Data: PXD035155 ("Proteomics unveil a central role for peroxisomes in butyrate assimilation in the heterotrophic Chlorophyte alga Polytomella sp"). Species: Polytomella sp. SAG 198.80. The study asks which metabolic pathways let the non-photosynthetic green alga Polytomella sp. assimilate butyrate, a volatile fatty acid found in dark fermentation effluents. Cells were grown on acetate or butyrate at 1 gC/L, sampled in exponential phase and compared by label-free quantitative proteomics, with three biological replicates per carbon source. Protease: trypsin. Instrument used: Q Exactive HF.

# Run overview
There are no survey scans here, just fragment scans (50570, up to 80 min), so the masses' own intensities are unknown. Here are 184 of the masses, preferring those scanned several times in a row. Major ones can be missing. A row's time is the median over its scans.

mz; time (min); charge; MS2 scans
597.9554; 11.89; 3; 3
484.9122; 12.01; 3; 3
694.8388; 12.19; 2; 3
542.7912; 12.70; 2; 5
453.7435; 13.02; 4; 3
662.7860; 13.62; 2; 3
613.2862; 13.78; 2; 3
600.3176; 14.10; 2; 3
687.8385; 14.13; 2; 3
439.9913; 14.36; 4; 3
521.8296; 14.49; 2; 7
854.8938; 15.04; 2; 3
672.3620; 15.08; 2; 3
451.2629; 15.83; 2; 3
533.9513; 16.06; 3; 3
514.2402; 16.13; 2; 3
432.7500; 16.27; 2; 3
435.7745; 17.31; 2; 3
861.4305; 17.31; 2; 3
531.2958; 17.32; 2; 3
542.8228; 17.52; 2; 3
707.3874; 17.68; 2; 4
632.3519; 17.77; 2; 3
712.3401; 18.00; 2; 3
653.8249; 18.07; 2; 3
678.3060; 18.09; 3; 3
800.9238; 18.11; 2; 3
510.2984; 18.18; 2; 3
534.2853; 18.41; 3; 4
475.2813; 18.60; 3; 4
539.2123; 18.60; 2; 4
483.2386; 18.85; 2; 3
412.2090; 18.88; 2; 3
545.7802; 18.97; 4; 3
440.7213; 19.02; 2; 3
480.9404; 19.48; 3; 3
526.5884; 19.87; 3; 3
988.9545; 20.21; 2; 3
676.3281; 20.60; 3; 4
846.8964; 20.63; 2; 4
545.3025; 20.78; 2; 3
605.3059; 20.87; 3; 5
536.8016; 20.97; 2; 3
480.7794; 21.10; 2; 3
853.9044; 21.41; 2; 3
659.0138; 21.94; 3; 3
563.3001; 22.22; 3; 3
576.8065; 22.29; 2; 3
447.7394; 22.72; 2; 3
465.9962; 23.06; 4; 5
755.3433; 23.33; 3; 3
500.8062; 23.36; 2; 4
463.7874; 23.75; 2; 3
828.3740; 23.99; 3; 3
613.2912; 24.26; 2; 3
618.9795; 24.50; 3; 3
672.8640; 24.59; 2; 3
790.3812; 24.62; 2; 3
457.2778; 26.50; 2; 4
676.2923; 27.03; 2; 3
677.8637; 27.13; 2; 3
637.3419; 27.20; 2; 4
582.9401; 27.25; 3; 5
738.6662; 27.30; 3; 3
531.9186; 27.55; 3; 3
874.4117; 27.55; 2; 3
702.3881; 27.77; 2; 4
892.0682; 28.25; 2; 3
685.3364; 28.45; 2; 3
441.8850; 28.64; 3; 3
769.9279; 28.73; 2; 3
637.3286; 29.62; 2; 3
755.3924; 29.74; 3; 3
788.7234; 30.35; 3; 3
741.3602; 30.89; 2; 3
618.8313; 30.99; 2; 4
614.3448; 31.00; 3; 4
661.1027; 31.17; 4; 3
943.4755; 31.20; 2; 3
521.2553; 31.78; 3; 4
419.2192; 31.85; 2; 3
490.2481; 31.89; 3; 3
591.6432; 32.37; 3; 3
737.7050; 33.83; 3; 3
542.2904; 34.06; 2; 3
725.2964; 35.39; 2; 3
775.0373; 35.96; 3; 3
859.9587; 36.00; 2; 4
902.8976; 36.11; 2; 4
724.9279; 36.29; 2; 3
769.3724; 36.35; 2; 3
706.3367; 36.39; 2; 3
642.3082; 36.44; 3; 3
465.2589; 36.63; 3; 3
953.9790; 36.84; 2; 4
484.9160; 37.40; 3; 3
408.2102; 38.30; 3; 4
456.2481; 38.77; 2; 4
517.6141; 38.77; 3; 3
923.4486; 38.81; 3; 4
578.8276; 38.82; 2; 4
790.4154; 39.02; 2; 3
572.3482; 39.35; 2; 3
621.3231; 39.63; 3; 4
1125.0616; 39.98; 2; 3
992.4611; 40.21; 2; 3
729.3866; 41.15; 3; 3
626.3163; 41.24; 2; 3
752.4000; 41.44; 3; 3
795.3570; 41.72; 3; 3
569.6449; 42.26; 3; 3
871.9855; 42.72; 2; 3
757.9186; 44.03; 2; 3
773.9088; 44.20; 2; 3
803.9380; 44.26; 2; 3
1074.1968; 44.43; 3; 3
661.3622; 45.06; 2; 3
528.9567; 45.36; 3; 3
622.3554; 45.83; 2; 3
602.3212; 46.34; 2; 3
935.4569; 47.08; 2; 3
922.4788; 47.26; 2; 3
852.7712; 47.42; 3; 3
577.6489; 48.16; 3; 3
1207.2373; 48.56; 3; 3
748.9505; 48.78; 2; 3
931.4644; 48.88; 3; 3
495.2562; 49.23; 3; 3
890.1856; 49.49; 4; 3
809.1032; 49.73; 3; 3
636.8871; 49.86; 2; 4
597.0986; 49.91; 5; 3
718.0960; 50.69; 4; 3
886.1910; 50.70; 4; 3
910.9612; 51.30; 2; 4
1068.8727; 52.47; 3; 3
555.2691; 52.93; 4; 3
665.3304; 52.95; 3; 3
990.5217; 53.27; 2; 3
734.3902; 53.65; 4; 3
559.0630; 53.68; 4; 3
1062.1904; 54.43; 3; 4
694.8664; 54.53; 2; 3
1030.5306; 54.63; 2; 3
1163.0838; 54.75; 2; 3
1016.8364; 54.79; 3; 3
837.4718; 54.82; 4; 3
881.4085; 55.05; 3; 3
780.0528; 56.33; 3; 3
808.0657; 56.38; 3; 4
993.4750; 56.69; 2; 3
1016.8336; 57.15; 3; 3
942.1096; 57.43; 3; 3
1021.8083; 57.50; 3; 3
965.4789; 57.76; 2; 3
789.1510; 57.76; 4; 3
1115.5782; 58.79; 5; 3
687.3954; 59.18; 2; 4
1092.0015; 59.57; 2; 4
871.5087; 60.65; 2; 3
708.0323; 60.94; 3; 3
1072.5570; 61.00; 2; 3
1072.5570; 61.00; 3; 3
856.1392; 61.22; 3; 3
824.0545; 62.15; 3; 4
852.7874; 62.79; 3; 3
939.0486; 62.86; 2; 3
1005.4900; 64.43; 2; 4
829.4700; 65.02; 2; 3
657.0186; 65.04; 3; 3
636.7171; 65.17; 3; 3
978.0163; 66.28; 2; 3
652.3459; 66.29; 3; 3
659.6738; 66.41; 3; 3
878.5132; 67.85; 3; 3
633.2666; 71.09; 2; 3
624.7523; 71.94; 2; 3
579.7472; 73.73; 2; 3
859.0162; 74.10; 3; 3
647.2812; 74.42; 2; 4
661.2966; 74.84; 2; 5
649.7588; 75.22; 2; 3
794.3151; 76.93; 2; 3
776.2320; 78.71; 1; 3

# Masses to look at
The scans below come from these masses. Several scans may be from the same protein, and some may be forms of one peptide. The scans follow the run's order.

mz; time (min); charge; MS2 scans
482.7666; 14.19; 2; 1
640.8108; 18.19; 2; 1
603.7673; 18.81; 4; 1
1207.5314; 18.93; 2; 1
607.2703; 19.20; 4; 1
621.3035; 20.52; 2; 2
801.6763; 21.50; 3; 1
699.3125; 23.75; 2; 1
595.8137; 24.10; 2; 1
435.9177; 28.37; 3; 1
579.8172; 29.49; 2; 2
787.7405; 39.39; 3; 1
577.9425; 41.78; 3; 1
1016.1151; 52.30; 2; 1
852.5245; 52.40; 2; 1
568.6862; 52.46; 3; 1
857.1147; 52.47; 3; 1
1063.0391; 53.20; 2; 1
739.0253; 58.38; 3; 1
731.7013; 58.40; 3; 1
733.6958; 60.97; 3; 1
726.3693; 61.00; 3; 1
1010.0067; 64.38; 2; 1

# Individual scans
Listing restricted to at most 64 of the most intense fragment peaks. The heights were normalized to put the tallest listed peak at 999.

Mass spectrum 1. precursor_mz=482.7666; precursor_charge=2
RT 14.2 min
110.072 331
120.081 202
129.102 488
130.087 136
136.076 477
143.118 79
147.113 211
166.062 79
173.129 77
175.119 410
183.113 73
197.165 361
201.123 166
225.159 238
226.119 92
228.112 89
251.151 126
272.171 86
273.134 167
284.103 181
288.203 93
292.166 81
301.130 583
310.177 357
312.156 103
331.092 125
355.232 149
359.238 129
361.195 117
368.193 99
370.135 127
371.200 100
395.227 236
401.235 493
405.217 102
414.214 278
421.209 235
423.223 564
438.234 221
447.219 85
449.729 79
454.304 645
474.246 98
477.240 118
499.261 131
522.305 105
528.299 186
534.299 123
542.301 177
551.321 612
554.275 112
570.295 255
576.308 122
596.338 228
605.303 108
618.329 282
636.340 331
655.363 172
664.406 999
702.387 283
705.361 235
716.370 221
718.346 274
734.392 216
Peptide matches:
  YHILQYK - 99%
Source protein: YCII-related domain-containing protein (PPAR00522_LOCUS22612, A0A7S0VPA4, Polytomella parva)
Peak annotations: 664.406 y5, 551.321 y4, 301.130 b2, 401.235 y6++, 129.102 y1-H2O, 136.076 immonium Y, 310.177 y2, 110.072 immonium H, 414.214 b3, 421.209 y3-NH3, 438.234 y3, 147.113 y1, 655.363 b5, 273.134 a2, 355.232 internal ILQ, 130.087 y1-NH3, 534.299 y4-NH3, 405.217 internal LQY, 292.166 y2-H2O

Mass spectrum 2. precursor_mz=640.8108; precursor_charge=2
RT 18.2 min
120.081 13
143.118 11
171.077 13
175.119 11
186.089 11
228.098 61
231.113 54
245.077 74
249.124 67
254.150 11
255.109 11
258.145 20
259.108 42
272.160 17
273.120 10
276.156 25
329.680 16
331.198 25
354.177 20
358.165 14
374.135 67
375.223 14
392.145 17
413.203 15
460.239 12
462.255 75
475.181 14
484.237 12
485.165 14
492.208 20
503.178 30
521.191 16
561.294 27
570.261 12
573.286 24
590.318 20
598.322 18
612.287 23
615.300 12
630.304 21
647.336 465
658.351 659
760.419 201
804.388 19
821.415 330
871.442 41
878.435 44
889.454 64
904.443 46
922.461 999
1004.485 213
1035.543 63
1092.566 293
Peptide matches:
  EFDEIGQSVEK - 90%
Source protein: Nucleolar protein 56 (PPAR00522_LOCUS3301, A0A7S0YB79, Polytomella parva)
Peak annotations: 647.336 y6, 1004.485 y9, 760.419 y7, 462.255 y4, 374.135 b3-H2O, 249.124 a2, 889.454 y8, 259.108 b2-H2O, 871.442 y8-H2O, 503.178 b4-H2O, 276.156 y2, 573.286 y5-NH3, 630.304 y6-NH3, 258.145 y2-H2O, 590.318 y5, 392.145 b3, 521.191 b4, 375.223 y3, 120.081 immonium F, 255.109 internal GQS-H2O, 273.120 internal GQS

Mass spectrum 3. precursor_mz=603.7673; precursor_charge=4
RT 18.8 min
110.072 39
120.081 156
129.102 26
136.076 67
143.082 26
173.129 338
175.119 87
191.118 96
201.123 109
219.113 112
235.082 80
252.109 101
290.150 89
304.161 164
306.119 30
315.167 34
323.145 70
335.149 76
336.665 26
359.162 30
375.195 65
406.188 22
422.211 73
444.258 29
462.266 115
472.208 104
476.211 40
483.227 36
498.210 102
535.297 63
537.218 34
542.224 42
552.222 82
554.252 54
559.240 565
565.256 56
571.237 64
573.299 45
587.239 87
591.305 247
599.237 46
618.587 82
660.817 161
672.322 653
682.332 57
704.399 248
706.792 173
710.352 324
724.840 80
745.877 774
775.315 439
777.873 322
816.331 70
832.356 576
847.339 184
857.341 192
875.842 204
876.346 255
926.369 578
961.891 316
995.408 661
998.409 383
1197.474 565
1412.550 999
Peptide matches:
  SIFAAATGGSHGSASDYC(cam)LSHC(cam)R - 99%
Source protein: UspA domain-containing protein (PPAR00522_LOCUS14004, A0A7S0VC41, Polytomella parva)
Peak annotations: 1412.550 y12, 995.408 y7, 672.322 y5, 926.369 y17++, 832.356 y6, 1197.474 y9, 559.240 y4, 775.315 y13++, 173.129 a2, 961.891 y18++, 876.346 y16++ isotope, 875.842 y16++, 847.339 y15++, 706.792 y12++, 120.081 immonium F, 219.113 internal FA, 201.123 b2, 472.208 y3, 498.210 y7++, 191.118 internal FA-CO, 290.150 internal FAA, 175.119 y1, 335.149 y2, 136.076 immonium Y, 599.237 y9++, 110.072 immonium H, 315.167 internal AAAT, 336.665 y5++, 143.082 internal AA

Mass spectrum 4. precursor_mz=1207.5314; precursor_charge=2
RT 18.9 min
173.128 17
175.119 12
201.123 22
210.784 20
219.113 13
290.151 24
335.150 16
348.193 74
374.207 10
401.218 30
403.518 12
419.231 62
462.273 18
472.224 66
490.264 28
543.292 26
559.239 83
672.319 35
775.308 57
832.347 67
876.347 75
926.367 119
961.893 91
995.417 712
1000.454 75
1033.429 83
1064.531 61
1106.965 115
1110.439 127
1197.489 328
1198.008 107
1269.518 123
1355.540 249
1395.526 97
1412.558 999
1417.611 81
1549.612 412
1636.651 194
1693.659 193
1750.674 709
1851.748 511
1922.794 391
Peptide matches:
  SIFAAATGGSHGSASDYC(cam)LSHC(cam)R via the M+2 peak - 99%
Source protein: UspA domain-containing protein (PPAR00522_LOCUS14004, A0A7S0VC41, Polytomella parva)
Peak annotations: 1412.558 y12, 995.417 y7, 1750.674 y16, 1851.748 y17, 1549.612 y13, 1922.794 y18, 1197.489 y9, 1355.540 y11, 1636.651 y14, 1693.659 y15, 1110.439 y8, 926.367 y17++, 1198.008 parent-NH3++, 1395.526 y12-NH3, 961.893 y18++, 559.239 y4, 1417.611 b16, 348.193 b3, 832.347 y6, 419.231 b4, 775.308 y13++, 672.319 y5, 401.218 b4-H2O, 490.264 b5, 543.292 b6-H2O, 290.151 internal FAA, 201.123 b2, 173.128 a2, 335.150 y2, 219.113 internal FA, 175.119 y1

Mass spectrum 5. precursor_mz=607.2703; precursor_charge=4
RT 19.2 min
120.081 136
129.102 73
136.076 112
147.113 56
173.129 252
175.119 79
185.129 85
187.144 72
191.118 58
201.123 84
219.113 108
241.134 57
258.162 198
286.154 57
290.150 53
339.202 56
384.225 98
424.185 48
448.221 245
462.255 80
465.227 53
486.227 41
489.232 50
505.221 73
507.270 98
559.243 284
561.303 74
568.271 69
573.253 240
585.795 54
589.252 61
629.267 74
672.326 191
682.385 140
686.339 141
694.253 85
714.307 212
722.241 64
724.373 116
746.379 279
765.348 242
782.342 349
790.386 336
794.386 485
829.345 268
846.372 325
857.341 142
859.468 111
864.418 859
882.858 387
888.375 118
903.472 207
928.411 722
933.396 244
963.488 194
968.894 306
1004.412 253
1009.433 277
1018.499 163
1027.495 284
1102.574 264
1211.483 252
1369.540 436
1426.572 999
Relative to scan 3, the neutral mass is about 14.01 Da heavier. The peaks in common include scan 3's b2, y1, y4 and y5. Moved by the same mass, divided by the ion's charge: that scan's y6 to 846.372, y7 to 1009.433, y7++ to 505.221, y9 to 1211.483, y12 to 1426.572.
Peptide matches:
  SIFAAATGGSHGSASDYC(pam)LSHC(cam)R - 90%
Source protein: UspA domain-containing protein (PPAR00522_LOCUS14004, A0A7S0VC41, Polytomella parva)
Peak annotations: 1426.572 y12, 1369.540 y11, 882.858 y16++, 846.372 y6, 968.894 y18++, 559.243 y4, 1009.433 y7, 829.345 y6-NH3, 1004.412 y19++, 1211.483 y9, 173.129 a2, 933.396 y17++, 672.326 y5, 120.081 immonium F, 136.076 immonium Y, 201.123 b2, 175.119 y1, 561.303 b6, 505.221 y7++, 290.150 internal FAA

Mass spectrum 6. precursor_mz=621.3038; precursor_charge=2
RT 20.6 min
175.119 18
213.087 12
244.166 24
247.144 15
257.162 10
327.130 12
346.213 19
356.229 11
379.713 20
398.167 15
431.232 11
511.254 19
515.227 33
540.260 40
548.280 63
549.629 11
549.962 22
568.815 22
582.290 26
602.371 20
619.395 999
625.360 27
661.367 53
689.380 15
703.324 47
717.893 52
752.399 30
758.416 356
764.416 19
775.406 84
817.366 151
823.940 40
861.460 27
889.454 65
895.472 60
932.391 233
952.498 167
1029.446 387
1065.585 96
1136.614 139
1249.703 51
Peptide matches:
  IVPDNYMYAR - 99%
Source protein: Nucleolar protein 56 (PPAR00522_LOCUS3301, A0A7S0YB79, Polytomella parva)
Peak annotations: 1029.446 y8, 932.391 y7, 817.366 y6, 703.324 y5, 540.260 y4, 515.227 y8++, 175.119 y1, 327.130 internal PDN

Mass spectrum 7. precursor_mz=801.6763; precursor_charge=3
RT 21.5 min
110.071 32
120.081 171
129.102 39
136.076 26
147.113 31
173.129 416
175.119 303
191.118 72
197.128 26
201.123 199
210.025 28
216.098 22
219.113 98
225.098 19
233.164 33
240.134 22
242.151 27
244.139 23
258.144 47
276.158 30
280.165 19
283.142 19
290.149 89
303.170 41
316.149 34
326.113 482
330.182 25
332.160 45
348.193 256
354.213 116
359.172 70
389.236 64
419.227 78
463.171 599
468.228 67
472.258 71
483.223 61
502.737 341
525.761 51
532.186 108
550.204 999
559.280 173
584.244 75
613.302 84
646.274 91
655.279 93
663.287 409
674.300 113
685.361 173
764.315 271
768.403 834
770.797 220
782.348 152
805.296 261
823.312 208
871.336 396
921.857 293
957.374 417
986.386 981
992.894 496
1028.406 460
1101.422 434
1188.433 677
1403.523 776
Relative to scan 3, this peptide measures about 9.03 Da lighter. Recurring here: scan 3's b2 and y1. Shifted by that mass: scan 3's y2 to 326.113, y3 to 463.171, y4 to 550.204, y5 to 663.287, y6 to 823.312.
Peptide matches:
  SIFAAATGGSHGSASDYC(cam)LSHC(triox)R - 90%
Source protein: UspA domain-containing protein (PPAR00522_LOCUS14004, A0A7S0VC41, Polytomella parva)
Peak annotations: 550.204 y4, 986.386 y7, 1403.523 y12, 1188.433 y9, 463.171 y3, 992.894 y19++, 326.113 y2, 1028.406 y20++, 1101.422 y8, 957.374 y18++, 173.129 a2, 663.287 y5, 871.336 y16++, 175.119 y1, 921.857 y17++, 805.296 y6-H2O, 348.193 b3, 770.797 y13++, 823.312 y6, 201.123 b2, 120.081 immonium F, 532.186 y4-H2O, 219.113 internal FA, 290.149 internal FAA, 419.227 b4, 191.118 internal FA-CO, 472.258 b5-H2O, 110.071 immonium H, 136.076 immonium Y, 330.182 b3-H2O, 216.098 internal TGG, 225.098 internal SH

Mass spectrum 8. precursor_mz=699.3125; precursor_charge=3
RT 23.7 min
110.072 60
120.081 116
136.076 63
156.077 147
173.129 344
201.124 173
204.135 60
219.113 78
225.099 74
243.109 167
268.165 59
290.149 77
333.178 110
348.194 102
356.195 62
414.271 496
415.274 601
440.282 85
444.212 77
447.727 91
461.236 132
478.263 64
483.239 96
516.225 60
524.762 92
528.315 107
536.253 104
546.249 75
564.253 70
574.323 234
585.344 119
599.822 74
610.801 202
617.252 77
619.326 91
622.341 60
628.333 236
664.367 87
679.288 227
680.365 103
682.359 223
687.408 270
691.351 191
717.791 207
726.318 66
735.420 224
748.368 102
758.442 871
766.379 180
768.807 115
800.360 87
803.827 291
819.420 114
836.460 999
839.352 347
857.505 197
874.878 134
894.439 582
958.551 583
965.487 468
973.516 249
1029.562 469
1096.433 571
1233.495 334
Against scan 3, the neutral mass is about 316.12 Da lighter. Shared peaks include scan 3's b2. Shifted by that mass: scan 3's y4 to 243.109 (y2 here), y5 to 356.195 (y3 here), y6 to 516.225 (y4 here), y7 to 679.288 (y5 here), y12 to 1096.433 (y10 here).
Peptide matches:
  SIFAAATGGSHGSASDYC(cam)LSH - 99%
Source protein: UspA domain-containing protein (PPAR00522_LOCUS14004, A0A7S0VC41, Polytomella parva)
Peak annotations: 1096.433 y10, 839.352 y17++, 173.129 a2, 1233.495 y11, 803.827 y16++, 679.288 y5, 717.791 y14++, 201.124 b2, 243.109 y2, 156.077 y1, 874.878 y18++, 120.081 immonium F, 348.194 b3, 290.149 internal FAA, 617.252 y11++, 225.099 y2-H2O, 136.076 immonium Y, 356.195 y3, 110.072 immonium H, 516.225 y4

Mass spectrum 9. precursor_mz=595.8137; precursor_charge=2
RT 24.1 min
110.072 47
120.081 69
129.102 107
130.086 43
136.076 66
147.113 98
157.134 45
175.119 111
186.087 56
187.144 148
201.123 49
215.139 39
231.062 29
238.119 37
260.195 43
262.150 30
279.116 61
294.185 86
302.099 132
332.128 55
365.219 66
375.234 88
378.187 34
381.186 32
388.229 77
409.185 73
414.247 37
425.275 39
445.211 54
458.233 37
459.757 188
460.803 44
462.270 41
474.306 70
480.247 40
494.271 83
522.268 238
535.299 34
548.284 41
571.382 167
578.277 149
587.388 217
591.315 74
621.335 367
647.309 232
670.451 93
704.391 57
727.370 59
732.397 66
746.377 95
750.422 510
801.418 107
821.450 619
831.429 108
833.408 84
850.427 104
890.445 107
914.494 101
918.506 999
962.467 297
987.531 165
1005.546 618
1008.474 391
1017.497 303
Peptide matches:
  ANSPAM(diox)LVLSR - 90%
Source protein: UspA domain-containing protein (PPAR00522_LOCUS14004, A0A7S0VC41, Polytomella parva)
Peak annotations: 918.506 y8, 821.450 y7, 1005.546 y9, 750.422 y6, 587.388 y5, 459.757 y8++, 987.531 y9-H2O, 175.119 y1, 375.234 y3, 494.271 y9-H2O++, 474.306 y4, 732.397 y6-H2O, 186.087 b2, 332.128 internal PAM(diox), 445.211 internal PAM(diox)L, 201.123 internal LS, 262.150 y2

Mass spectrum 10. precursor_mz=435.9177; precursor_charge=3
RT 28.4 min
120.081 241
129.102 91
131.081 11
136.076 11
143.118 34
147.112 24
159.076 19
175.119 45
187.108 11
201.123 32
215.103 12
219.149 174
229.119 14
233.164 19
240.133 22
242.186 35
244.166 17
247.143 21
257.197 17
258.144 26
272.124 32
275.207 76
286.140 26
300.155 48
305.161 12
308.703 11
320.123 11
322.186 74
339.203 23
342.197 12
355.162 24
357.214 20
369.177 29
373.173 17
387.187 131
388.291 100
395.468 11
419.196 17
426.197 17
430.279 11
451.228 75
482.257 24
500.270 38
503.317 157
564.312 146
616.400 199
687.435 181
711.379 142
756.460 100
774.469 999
Peptide matches:
  FVDGISALDLKK - 99%
Source protein: Nucleolar protein 56 (PPAR00522_LOCUS3301, A0A7S0YB79, Polytomella parva)
Peak annotations: 774.469 y7, 120.081 immonium F, 616.400 y5, 687.435 y6, 219.149 a2, 503.317 y4, 387.187 internal SALD, 756.460 y7-H2O, 388.291 y3, 129.102 y1-H2O, 275.207 y2, 300.155 internal ALD, 242.186 internal LK, 272.124 internal VDG, 201.123 internal IS, 258.144 internal GIS, 286.140 internal DGI, 147.112 y1, 240.133 internal GIS-H2O, 247.143 b2, 357.214 internal DLK, 159.076 internal SA, 257.197 y2-H2O, 373.173 internal DGIS, 229.119 internal LD, 215.103 internal VD, 131.081 internal SA-CO, 308.703 y5++, 187.108 internal VD-CO

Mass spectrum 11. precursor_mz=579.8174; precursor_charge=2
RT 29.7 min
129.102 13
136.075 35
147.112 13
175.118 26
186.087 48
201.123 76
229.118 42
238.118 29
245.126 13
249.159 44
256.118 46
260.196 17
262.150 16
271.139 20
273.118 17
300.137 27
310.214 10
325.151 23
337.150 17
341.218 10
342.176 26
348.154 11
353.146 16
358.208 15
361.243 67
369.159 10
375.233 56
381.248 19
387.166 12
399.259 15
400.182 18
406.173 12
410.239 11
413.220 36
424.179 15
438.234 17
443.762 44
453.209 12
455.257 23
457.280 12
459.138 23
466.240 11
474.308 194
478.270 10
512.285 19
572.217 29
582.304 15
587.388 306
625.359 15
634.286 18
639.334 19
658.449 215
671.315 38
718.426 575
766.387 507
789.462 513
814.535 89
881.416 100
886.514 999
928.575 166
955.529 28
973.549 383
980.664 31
Compared with scan 9, the neutral mass is about 31.99 Da lighter. The peaks in common include that scan's b2, y1, y2, y3 and y5. Moved by the same mass, divided by the ion's charge: scan 9's y6 to 718.426, y7 to 789.462, y8 to 886.514, y8++ to 443.762, y9 to 973.549.
Peptide matches:
  ANSPAMLVLSR - 99%
Source protein: UspA domain-containing protein (PPAR00522_LOCUS14004, A0A7S0VC41, Polytomella parva)
Peak annotations: 886.514 y8, 718.426 y6, 789.462 y7, 766.387 b8-H2O, 973.549 y9, 587.388 y5, 201.123 internal LS, 375.233 y3, 186.087 b2, 443.762 y8++, 413.220 internal PAML, 955.529 y9-H2O, 300.137 internal PAM, 175.118 y1, 273.118 b3, 353.146 b4-NH3, 262.150 y2, 358.208 y3-NH3, 424.179 b5-NH3, 245.126 a3, 457.280 y4-NH3, 387.166 internal SPAM, 478.270 y9-H2O++
Likely also present: VENGVAIITLK/2 at m/z 578.85, with 147.112 y1, 229.118 b2, 260.196 y2, 361.243 y3, 400.182 b4, 658.449 y6, 814.535 y8, 928.575 y9

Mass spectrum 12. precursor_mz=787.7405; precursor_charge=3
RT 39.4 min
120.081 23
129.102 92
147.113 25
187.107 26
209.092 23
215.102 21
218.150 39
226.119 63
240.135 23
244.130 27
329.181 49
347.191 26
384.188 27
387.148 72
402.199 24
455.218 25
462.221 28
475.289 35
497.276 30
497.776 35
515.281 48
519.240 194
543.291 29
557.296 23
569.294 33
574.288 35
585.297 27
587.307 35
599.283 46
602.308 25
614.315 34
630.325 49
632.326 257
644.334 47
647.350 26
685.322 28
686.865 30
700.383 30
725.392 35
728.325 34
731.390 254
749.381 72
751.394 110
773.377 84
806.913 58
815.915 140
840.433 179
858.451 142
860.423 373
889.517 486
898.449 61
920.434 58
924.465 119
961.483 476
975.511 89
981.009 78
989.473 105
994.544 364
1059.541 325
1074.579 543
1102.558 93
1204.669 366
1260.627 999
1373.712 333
Peptide matches:
  DKGTLSEEKLGELTEVLGDEAK - 99%
Source protein: Nucleolar protein 56 (PPAR00522_LOCUS3301, A0A7S0YB79, Polytomella parva)
Peak annotations: 1260.627 y12, 1074.579 y10, 961.483 y9, 860.423 y8, 1373.712 y13, 1059.541 y20++, 632.326 y6, 731.390 y7, 519.240 y5, 815.915 b15++, 751.394 b14++, 129.102 y1-H2O, 226.119 b2-H2O, 806.913 b15-H2O++, 329.181 y3-H2O, 515.281 b5, 644.334 b12++, 218.150 y2, 614.315 y6-H2O, 497.276 b5-H2O, 462.221 y4, 244.130 b2, 384.188 b4-H2O, 585.297 b6-NH3, 347.191 y3, 602.308 b6, 147.113 y1, 402.199 b4

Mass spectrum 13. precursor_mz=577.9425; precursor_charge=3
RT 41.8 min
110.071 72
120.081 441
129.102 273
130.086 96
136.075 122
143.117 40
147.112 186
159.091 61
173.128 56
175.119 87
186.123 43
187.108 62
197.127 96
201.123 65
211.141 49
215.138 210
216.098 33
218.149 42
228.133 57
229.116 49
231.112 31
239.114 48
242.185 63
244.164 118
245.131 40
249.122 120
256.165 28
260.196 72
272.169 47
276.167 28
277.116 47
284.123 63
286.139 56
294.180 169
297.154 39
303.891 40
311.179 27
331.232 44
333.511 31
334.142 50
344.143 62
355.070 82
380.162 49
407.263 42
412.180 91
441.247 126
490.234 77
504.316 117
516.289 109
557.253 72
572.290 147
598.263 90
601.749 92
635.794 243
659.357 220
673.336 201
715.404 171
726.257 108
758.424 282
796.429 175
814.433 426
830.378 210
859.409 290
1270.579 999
Peptide matches:
  FEGKPGEQWTMFFK - 99%
Source protein: VOC domain-containing protein (PPAR00522_LOCUS1553, A0A7S0UNN6, Polytomella parva)
Peak annotations: 1270.579 y10, 120.081 immonium F, 859.409 y6, 129.102 y1-H2O, 635.794 y10++, 673.336 y5, 147.112 y1, 294.180 y2, 572.290 y4, 441.247 y3, 249.122 a2, 130.086 y1-NH3, 412.180 internal PGEQ, 284.123 internal PGE, 159.091 immonium W, 334.142 b3, 380.162 internal TMF, 277.116 b2, 186.123 internal GK, 276.167 y2-H2O

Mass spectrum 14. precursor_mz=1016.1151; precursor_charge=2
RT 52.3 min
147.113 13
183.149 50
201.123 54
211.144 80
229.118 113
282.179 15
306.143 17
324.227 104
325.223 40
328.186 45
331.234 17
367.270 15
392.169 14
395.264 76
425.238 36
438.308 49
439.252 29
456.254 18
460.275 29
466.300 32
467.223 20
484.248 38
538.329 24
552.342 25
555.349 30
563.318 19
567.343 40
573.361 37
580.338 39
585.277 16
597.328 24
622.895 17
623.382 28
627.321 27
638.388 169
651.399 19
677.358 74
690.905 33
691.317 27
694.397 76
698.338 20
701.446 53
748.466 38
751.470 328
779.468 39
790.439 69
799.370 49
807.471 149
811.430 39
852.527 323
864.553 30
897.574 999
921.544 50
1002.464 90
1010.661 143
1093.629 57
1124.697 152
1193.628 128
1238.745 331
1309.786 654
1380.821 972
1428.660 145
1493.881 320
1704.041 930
Peptide matches:
  DLVPLLAANNIPVKIEAIK - 99%
Source protein: UspA domain-containing protein (PPAR00522_LOCUS14004, A0A7S0VC41, Polytomella parva)
Peak annotations: 897.574 y8, 1380.821 y13, 1704.041 y16, 1309.786 y12, 1238.745 y11, 852.527 y16++, 638.388 internal PVKIEA, 1124.697 y10, 1010.661 y9, 229.118 b2, 324.227 internal PLL, 211.144 internal PL, 395.264 internal PLLA, 201.123 a2, 701.446 y6, 183.149 internal PL-CO, 438.308 internal IPVK, 328.186 b3, 325.223 internal PVK, 573.361 y5, 425.238 b4, 690.905 y13++, 466.300 internal PLLAA, 555.349 y5-H2O, 460.275 y4, 538.329 b5, 651.399 b6, 331.234 y3, 147.113 y1

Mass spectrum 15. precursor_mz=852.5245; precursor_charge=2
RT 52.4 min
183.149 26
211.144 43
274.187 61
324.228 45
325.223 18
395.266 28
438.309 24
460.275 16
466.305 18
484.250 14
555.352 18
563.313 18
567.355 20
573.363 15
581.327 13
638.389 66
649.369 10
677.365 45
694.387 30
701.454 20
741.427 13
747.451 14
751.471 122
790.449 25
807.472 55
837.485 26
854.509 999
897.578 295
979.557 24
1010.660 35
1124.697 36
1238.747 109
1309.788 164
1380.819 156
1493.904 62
Relative to scan 14, this peptide measures about 327.18 Da lighter. The peaks in common include scan 14's y5, y6, y8, y9, y10, y11, y12 and y13. Shifted by that mass: scan 14's b5 to 211.144 (b2 here).
Peptide matches:
  PLLAANNIPVKIEAIK - 99%
Source protein: UspA domain-containing protein (PPAR00522_LOCUS14004, A0A7S0VC41, Polytomella parva)
Peak annotations: 897.578 y8, 1309.788 y12, 1380.819 y13, 1238.747 y11, 638.389 internal PVKIEA, 1493.904 y14, 807.472 b8, 324.228 b3, 677.365 b7-NH3, 211.144 b2, 1124.697 y10, 1010.660 y9, 694.387 b7, 395.266 b4, 183.149 a2, 790.449 b8-NH3, 438.309 a5, 701.454 y6, 325.223 internal PVK, 563.313 b6-NH3, 466.305 b5, 555.352 y5-H2O, 460.275 y4, 573.363 y5, 747.451 y14++

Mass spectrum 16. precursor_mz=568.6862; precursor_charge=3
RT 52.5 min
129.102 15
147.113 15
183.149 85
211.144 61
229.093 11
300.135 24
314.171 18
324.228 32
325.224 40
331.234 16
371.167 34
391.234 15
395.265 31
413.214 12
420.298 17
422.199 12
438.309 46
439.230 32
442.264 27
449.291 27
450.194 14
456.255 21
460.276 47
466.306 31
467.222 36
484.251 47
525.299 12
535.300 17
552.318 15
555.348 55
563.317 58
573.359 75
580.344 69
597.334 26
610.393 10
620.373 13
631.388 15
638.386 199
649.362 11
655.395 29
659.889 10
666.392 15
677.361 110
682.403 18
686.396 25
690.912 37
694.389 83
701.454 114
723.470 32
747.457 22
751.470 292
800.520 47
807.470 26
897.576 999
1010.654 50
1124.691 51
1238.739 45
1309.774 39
The same neutral mass as scan 15, in a different charge state and at about the same time. Recurring here: scan 15's y4, y5, y6, y8, y9, y11, y12 and y14++.
Peptide matches:
  PLLAANNIPVKIEAIK - 99%
Source protein: UspA domain-containing protein (PPAR00522_LOCUS14004, A0A7S0VC41, Polytomella parva)
Peak annotations: 897.576 y8, 638.386 internal PVKIEA, 701.454 y6, 677.361 b7-NH3, 183.149 a2, 694.389 b7, 573.359 y5, 580.344 b6, 211.144 b2, 563.317 b6-NH3, 555.348 y5-H2O, 1010.654 y9, 800.520 y7, 460.276 y4, 438.309 a5, 1238.739 y11, 325.224 internal PVK, 1309.774 y12, 690.912 y13++, 371.167 internal AANN, 324.228 b3, 439.230 internal NNIP, 395.265 b4, 466.306 b5, 655.395 y12++, 449.291 y8++, 442.264 y4-H2O, 807.470 b8, 747.457 y14++, 682.403 y13-NH3++, 314.171 internal IEA, 331.234 y3, 129.102 y1-H2O, 666.392 a7, 147.113 y1, 413.214 internal ANNI, 229.093 internal NN

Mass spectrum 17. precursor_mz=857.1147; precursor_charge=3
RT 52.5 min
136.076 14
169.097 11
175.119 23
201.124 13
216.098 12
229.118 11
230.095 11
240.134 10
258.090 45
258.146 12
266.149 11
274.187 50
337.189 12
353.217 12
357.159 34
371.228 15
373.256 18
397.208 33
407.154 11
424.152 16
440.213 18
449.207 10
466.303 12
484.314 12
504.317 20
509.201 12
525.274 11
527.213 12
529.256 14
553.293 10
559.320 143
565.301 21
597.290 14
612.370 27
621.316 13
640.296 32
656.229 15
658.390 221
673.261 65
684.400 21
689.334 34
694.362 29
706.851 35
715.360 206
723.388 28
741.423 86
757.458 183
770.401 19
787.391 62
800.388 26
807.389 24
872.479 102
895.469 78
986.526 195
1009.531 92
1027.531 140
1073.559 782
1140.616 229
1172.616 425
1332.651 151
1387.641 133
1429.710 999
Peptide matches:
  LGSIIQEATNIPC(cam)VSNDVVGEVVR - 99%
Source protein: Nucleolar protein 56 (PPAR00522_LOCUS3301, A0A7S0YB79, Polytomella parva)
Peak annotations: 1429.710 y13, 1073.559 y10, 1172.616 y11, 1140.616 b11, 658.390 y6, 715.360 y13++, 986.526 y9, 757.458 y7, 1332.651 y12, 559.320 y5, 1027.531 b10, 872.479 y8, 1009.531 b10-H2O, 741.423 b7, 673.261 internal PC(cam)VSND, 274.187 y2, 258.090 internal PC(cam), 706.851 y13-NH3++, 357.159 internal PC(cam)V, 612.370 b6, 175.119 y1, 373.256 y3, 371.228 b4, 201.124 internal SI, 216.098 internal TN, 353.217 b4-H2O, 484.314 b5, 258.146 b3, 466.303 b5-H2O, 229.118 internal EV, 230.095 internal PC(cam)-CO, 240.134 b3-H2O

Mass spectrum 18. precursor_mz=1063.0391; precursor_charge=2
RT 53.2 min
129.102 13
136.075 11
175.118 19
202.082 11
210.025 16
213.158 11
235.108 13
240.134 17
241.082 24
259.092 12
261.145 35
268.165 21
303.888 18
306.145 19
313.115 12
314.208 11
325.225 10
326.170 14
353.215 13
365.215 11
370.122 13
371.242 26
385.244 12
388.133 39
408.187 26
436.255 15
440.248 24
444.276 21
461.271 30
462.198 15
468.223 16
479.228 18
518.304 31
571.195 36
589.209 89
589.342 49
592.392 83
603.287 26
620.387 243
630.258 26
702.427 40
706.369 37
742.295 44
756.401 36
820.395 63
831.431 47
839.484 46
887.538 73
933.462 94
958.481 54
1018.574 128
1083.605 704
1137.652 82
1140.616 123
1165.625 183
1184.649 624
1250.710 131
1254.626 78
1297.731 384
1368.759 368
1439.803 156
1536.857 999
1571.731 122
Peptide matches:
  (ac)-SEENSPAAITPFHLAFPVR - 99%
Source protein: VOC domain-containing protein (PPAR00522_LOCUS1553, A0A7S0UNN6, Polytomella parva)
Peak annotations: 1536.857 y14, 1083.605 y9, 1184.649 y10, 1297.731 y11, 1368.759 y12, 1439.803 y13, 589.209 b5, 589.342 y5, 839.484 y7, 702.427 y6, 388.133 b3, 571.195 b5-H2O, 518.304 y4, 371.242 y3, 241.082 b2-H2O, 175.118 y1, 240.134 internal PAA, 353.215 internal PAAI, 370.122 b3-H2O, 259.092 b2, 202.082 internal NS

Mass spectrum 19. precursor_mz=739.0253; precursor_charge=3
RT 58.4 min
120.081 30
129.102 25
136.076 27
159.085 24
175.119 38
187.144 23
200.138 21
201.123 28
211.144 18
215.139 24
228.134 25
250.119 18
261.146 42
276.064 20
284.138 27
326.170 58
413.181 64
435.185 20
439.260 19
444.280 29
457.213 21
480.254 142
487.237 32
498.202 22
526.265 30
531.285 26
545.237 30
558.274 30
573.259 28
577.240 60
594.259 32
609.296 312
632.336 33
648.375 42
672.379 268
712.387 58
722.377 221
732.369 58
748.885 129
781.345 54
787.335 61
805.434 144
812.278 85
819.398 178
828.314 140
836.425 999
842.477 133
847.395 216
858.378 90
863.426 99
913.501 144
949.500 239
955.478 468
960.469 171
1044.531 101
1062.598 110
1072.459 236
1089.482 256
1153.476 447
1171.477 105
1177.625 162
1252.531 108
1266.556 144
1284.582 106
Peptide matches: none found

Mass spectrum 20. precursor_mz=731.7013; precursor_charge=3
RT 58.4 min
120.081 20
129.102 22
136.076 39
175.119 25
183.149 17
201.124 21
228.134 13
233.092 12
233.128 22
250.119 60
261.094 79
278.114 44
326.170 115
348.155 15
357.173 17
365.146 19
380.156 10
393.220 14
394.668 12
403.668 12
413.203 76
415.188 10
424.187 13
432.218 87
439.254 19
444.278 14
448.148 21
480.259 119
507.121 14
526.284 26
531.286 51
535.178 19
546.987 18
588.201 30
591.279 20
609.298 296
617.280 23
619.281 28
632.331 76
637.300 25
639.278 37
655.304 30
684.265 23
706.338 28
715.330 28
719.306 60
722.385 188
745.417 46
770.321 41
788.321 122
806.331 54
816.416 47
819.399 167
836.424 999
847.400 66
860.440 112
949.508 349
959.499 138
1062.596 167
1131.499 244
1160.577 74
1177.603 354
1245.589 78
Peptide matches:
  ASM(ox)GQDISPIDLINIESFAR - 99%
Source protein: Nucleolar protein 56 (PPAR00522_LOCUS3301, A0A7S0YB79, Polytomella parva)
Peak annotations: 836.424 y7, 1177.603 y10, 949.508 y8, 609.298 y5, 1131.499 b11, 722.385 y6, 1062.596 y9, 819.399 y7-NH3, 788.321 b8-H2O, 480.259 y4, 326.170 internal PID, 413.203 internal DISP, 1160.577 y10-NH3, 719.306 b7, 806.331 b8, 278.114 a3, 588.201 b6-H2O, 655.304 b7-CH4SO, 175.119 y1, 448.148 internal M(ox)GQD, 201.124 internal IS, 120.081 immonium F, 591.279 y5-H2O, 439.254 internal PIDL, 393.220 y3, 228.134 internal IN

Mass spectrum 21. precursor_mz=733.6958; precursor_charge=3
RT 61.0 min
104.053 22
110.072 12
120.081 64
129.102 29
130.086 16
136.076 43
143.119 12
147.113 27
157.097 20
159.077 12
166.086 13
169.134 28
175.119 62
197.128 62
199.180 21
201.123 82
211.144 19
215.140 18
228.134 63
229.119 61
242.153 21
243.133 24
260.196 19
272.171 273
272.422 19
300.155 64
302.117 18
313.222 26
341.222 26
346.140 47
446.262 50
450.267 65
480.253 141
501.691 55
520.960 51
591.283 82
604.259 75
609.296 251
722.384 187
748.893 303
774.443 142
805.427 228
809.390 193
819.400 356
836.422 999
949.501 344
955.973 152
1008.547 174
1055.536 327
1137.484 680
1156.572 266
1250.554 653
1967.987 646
Against scan 20, the neutral mass is about 5.98 Da heavier. The peaks in common include that scan's y1, y4, y5, y6, y7 and y8. Moved by the same mass: scan 20's b11 to 1137.484.
Peptide matches:
  ASMGQDISPIDLINIESFAR plus a sodium ion in place of a proton (+21.982 Da), site not determined - 90%
Source protein: Nucleolar protein 56 (PPAR00522_LOCUS3301, A0A7S0YB79, Polytomella parva)
Peak annotations: 836.422 y7, 1137.484 b11, 1250.554 b12, 819.400 y7-NH3, 949.501 y8, 1055.536 y19-H2O++, 748.893 y13++, 609.296 y5, 805.427 y14++, 722.384 y6, 480.253 y4, 201.123 internal IS, 591.283 y5-H2O, 120.081 immonium F, 228.134 internal IN, 175.119 y1, 229.119 internal DI, 243.133 internal IE, 104.053 immonium M, 211.144 internal PI, 215.140 internal IE-CO, 159.077 b2

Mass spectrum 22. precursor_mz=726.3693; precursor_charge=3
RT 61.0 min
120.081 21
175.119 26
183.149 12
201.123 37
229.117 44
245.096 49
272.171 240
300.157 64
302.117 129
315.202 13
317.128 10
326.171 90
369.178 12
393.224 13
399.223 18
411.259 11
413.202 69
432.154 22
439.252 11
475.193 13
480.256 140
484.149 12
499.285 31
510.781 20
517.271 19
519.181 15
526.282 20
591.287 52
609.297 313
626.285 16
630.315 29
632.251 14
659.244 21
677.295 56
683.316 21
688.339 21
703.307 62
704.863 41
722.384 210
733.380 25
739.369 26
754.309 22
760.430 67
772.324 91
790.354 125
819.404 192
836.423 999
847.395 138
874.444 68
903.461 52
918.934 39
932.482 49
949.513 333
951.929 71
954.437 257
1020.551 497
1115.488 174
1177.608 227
Compared with scan 20, this peptide measures about 16.00 Da lighter. The peaks in common include that scan's y1, y3, y4, y5, y6, y7, y8 and y10. Shifted by that mass: scan 20's b7 to 703.307, b11 to 1115.488.
Peptide matches:
  ASMGQDISPIDLINIESFAR - 99%
Source protein: Nucleolar protein 56 (PPAR00522_LOCUS3301, A0A7S0YB79, Polytomella parva)
Peak annotations: 836.423 y7, 949.513 y8, 609.297 y5, 1177.608 y10, 722.384 y6, 819.404 y7-NH3, 1115.488 b11, 480.256 y4, 772.324 b8-H2O, 326.171 internal PID, 413.202 internal DISP, 703.307 b7, 591.287 y5-H2O, 932.482 y8-NH3, 229.117 internal DI, 201.123 internal IS, 175.119 y1, 432.154 internal MGQD, 120.081 immonium F, 475.193 b5, 393.224 y3, 439.252 internal PIDL, 411.259 internal ISPI, 317.128 internal MGQ

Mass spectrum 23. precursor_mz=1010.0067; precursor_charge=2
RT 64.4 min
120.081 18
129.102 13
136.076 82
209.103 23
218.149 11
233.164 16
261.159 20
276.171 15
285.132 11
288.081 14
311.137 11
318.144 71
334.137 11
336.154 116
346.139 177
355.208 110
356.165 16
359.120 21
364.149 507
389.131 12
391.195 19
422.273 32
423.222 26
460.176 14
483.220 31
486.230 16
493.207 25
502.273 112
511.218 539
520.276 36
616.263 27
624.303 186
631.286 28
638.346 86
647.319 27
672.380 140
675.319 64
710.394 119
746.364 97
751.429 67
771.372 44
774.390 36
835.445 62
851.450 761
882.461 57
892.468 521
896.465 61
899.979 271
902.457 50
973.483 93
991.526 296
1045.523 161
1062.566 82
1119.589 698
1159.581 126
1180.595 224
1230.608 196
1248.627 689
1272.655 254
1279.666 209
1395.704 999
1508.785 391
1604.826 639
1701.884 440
Peptide matches:
  (ac)-GTYFLFEGAVGYGLFHAK - 99%
Source protein: Nucleolar protein 56 (PPAR00522_LOCUS3301, A0A7S0YB79, Polytomella parva)
Peak annotations: 1395.704 y13, 1119.589 y11, 1248.627 y12, 511.218 b4, 892.468 y8, 364.149 b3, 1508.785 y14, 991.526 y9, 1230.608 y12-H2O, 624.303 b5, 346.139 b3-H2O, 672.380 y6, 336.154 a3, 502.273 y4, 355.208 y3, 136.076 immonium Y, 1062.566 y10, 835.445 y7, 771.372 b6, 483.220 a4, 493.207 b4-H2O, 209.103 internal HA, 261.159 internal FL, 391.195 internal AVGY, 120.081 immonium F, 233.164 internal FL-CO, 129.102 y1-H2O, 285.132 internal FH, 334.137 internal FEG, 218.149 y2, 311.137 internal YF

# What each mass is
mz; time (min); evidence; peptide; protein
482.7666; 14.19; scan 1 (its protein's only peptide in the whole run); YHILQYK; YCII-related domain-containing protein (A0A7S0VPA4) (rests on one peptide)
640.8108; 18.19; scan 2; EFDEIGQSVEK; Nucleolar protein 56 (A0A7S0YB79)
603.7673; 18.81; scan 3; SIFAAATGGSHGSASDYC(cam)LSHC(cam)R; UspA domain-containing protein (A0A7S0VC41)
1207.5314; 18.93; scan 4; SIFAAATGGSHGSASDYC(cam)LSHC(cam)R via the M+2 peak; UspA domain-containing protein (A0A7S0VC41)
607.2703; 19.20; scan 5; SIFAAATGGSHGSASDYC(pam)LSHC(cam)R; UspA domain-containing protein (A0A7S0VC41)
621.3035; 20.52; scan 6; IVPDNYMYAR; Nucleolar protein 56 (A0A7S0YB79)
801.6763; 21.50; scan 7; SIFAAATGGSHGSASDYC(cam)LSHC(triox)R; UspA domain-containing protein (A0A7S0VC41)
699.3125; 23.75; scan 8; SIFAAATGGSHGSASDYC(cam)LSH; UspA domain-containing protein (A0A7S0VC41)
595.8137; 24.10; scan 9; ANSPAM(diox)LVLSR; UspA domain-containing protein (A0A7S0VC41)
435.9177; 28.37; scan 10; FVDGISALDLKK; Nucleolar protein 56 (A0A7S0YB79)
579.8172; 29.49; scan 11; ANSPAMLVLSR; UspA domain-containing protein (A0A7S0VC41)
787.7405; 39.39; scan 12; DKGTLSEEKLGELTEVLGDEAK; Nucleolar protein 56 (A0A7S0YB79)
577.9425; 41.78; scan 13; FEGKPGEQWTMFFK; VOC domain-containing protein (A0A7S0UNN6)
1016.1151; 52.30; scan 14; DLVPLLAANNIPVKIEAIK; UspA domain-containing protein (A0A7S0VC41)
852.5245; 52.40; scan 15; PLLAANNIPVKIEAIK; UspA domain-containing protein (A0A7S0VC41)
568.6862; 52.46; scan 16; PLLAANNIPVKIEAIK; UspA domain-containing protein (A0A7S0VC41)
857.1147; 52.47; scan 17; LGSIIQEATNIPC(cam)VSNDVVGEVVR; Nucleolar protein 56 (A0A7S0YB79)
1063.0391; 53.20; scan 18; (ac)-SEENSPAAITPFHLAFPVR; VOC domain-containing protein (A0A7S0UNN6)
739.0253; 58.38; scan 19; unassigned; -
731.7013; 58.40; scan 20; ASM(ox)GQDISPIDLINIESFAR; Nucleolar protein 56 (A0A7S0YB79)
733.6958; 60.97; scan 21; ASMGQDISPIDLINIESFAR + a sodium ion in place of a proton (+21.982 Da) (site open); Nucleolar protein 56 (A0A7S0YB79)
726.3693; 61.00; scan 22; ASMGQDISPIDLINIESFAR; Nucleolar protein 56 (A0A7S0YB79)
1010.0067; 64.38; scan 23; (ac)-GTYFLFEGAVGYGLFHAK; Nucleolar protein 56 (A0A7S0YB79)

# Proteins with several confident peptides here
- Scans 2, 6, 10, 12, 17, 20, 21, 22 and 23: 7 peptides of Nucleolar protein 56 (PPAR00522_LOCUS3301, A0A7S0YB79, Polytomella parva). These scans cover residues 2-30, 103-126, 135-146, 206-215, 222-243 and 253-272 of its 478 residues.
- Scans 3, 4, 5, 7, 8, 9, 11, 14, 15 and 16: 5 peptides of UspA domain-containing protein (PPAR00522_LOCUS14004, A0A7S0VC41, Polytomella parva). These scans cover residues 76-94, 110-120 and 133-155 of its 165 residues.
- Scans 13 and 18: 2 peptides of VOC domain-containing protein (PPAR00522_LOCUS1553, A0A7S0UNN6, Polytomella parva). These scans cover residues 2-20 and 112-125 of its 150 residues.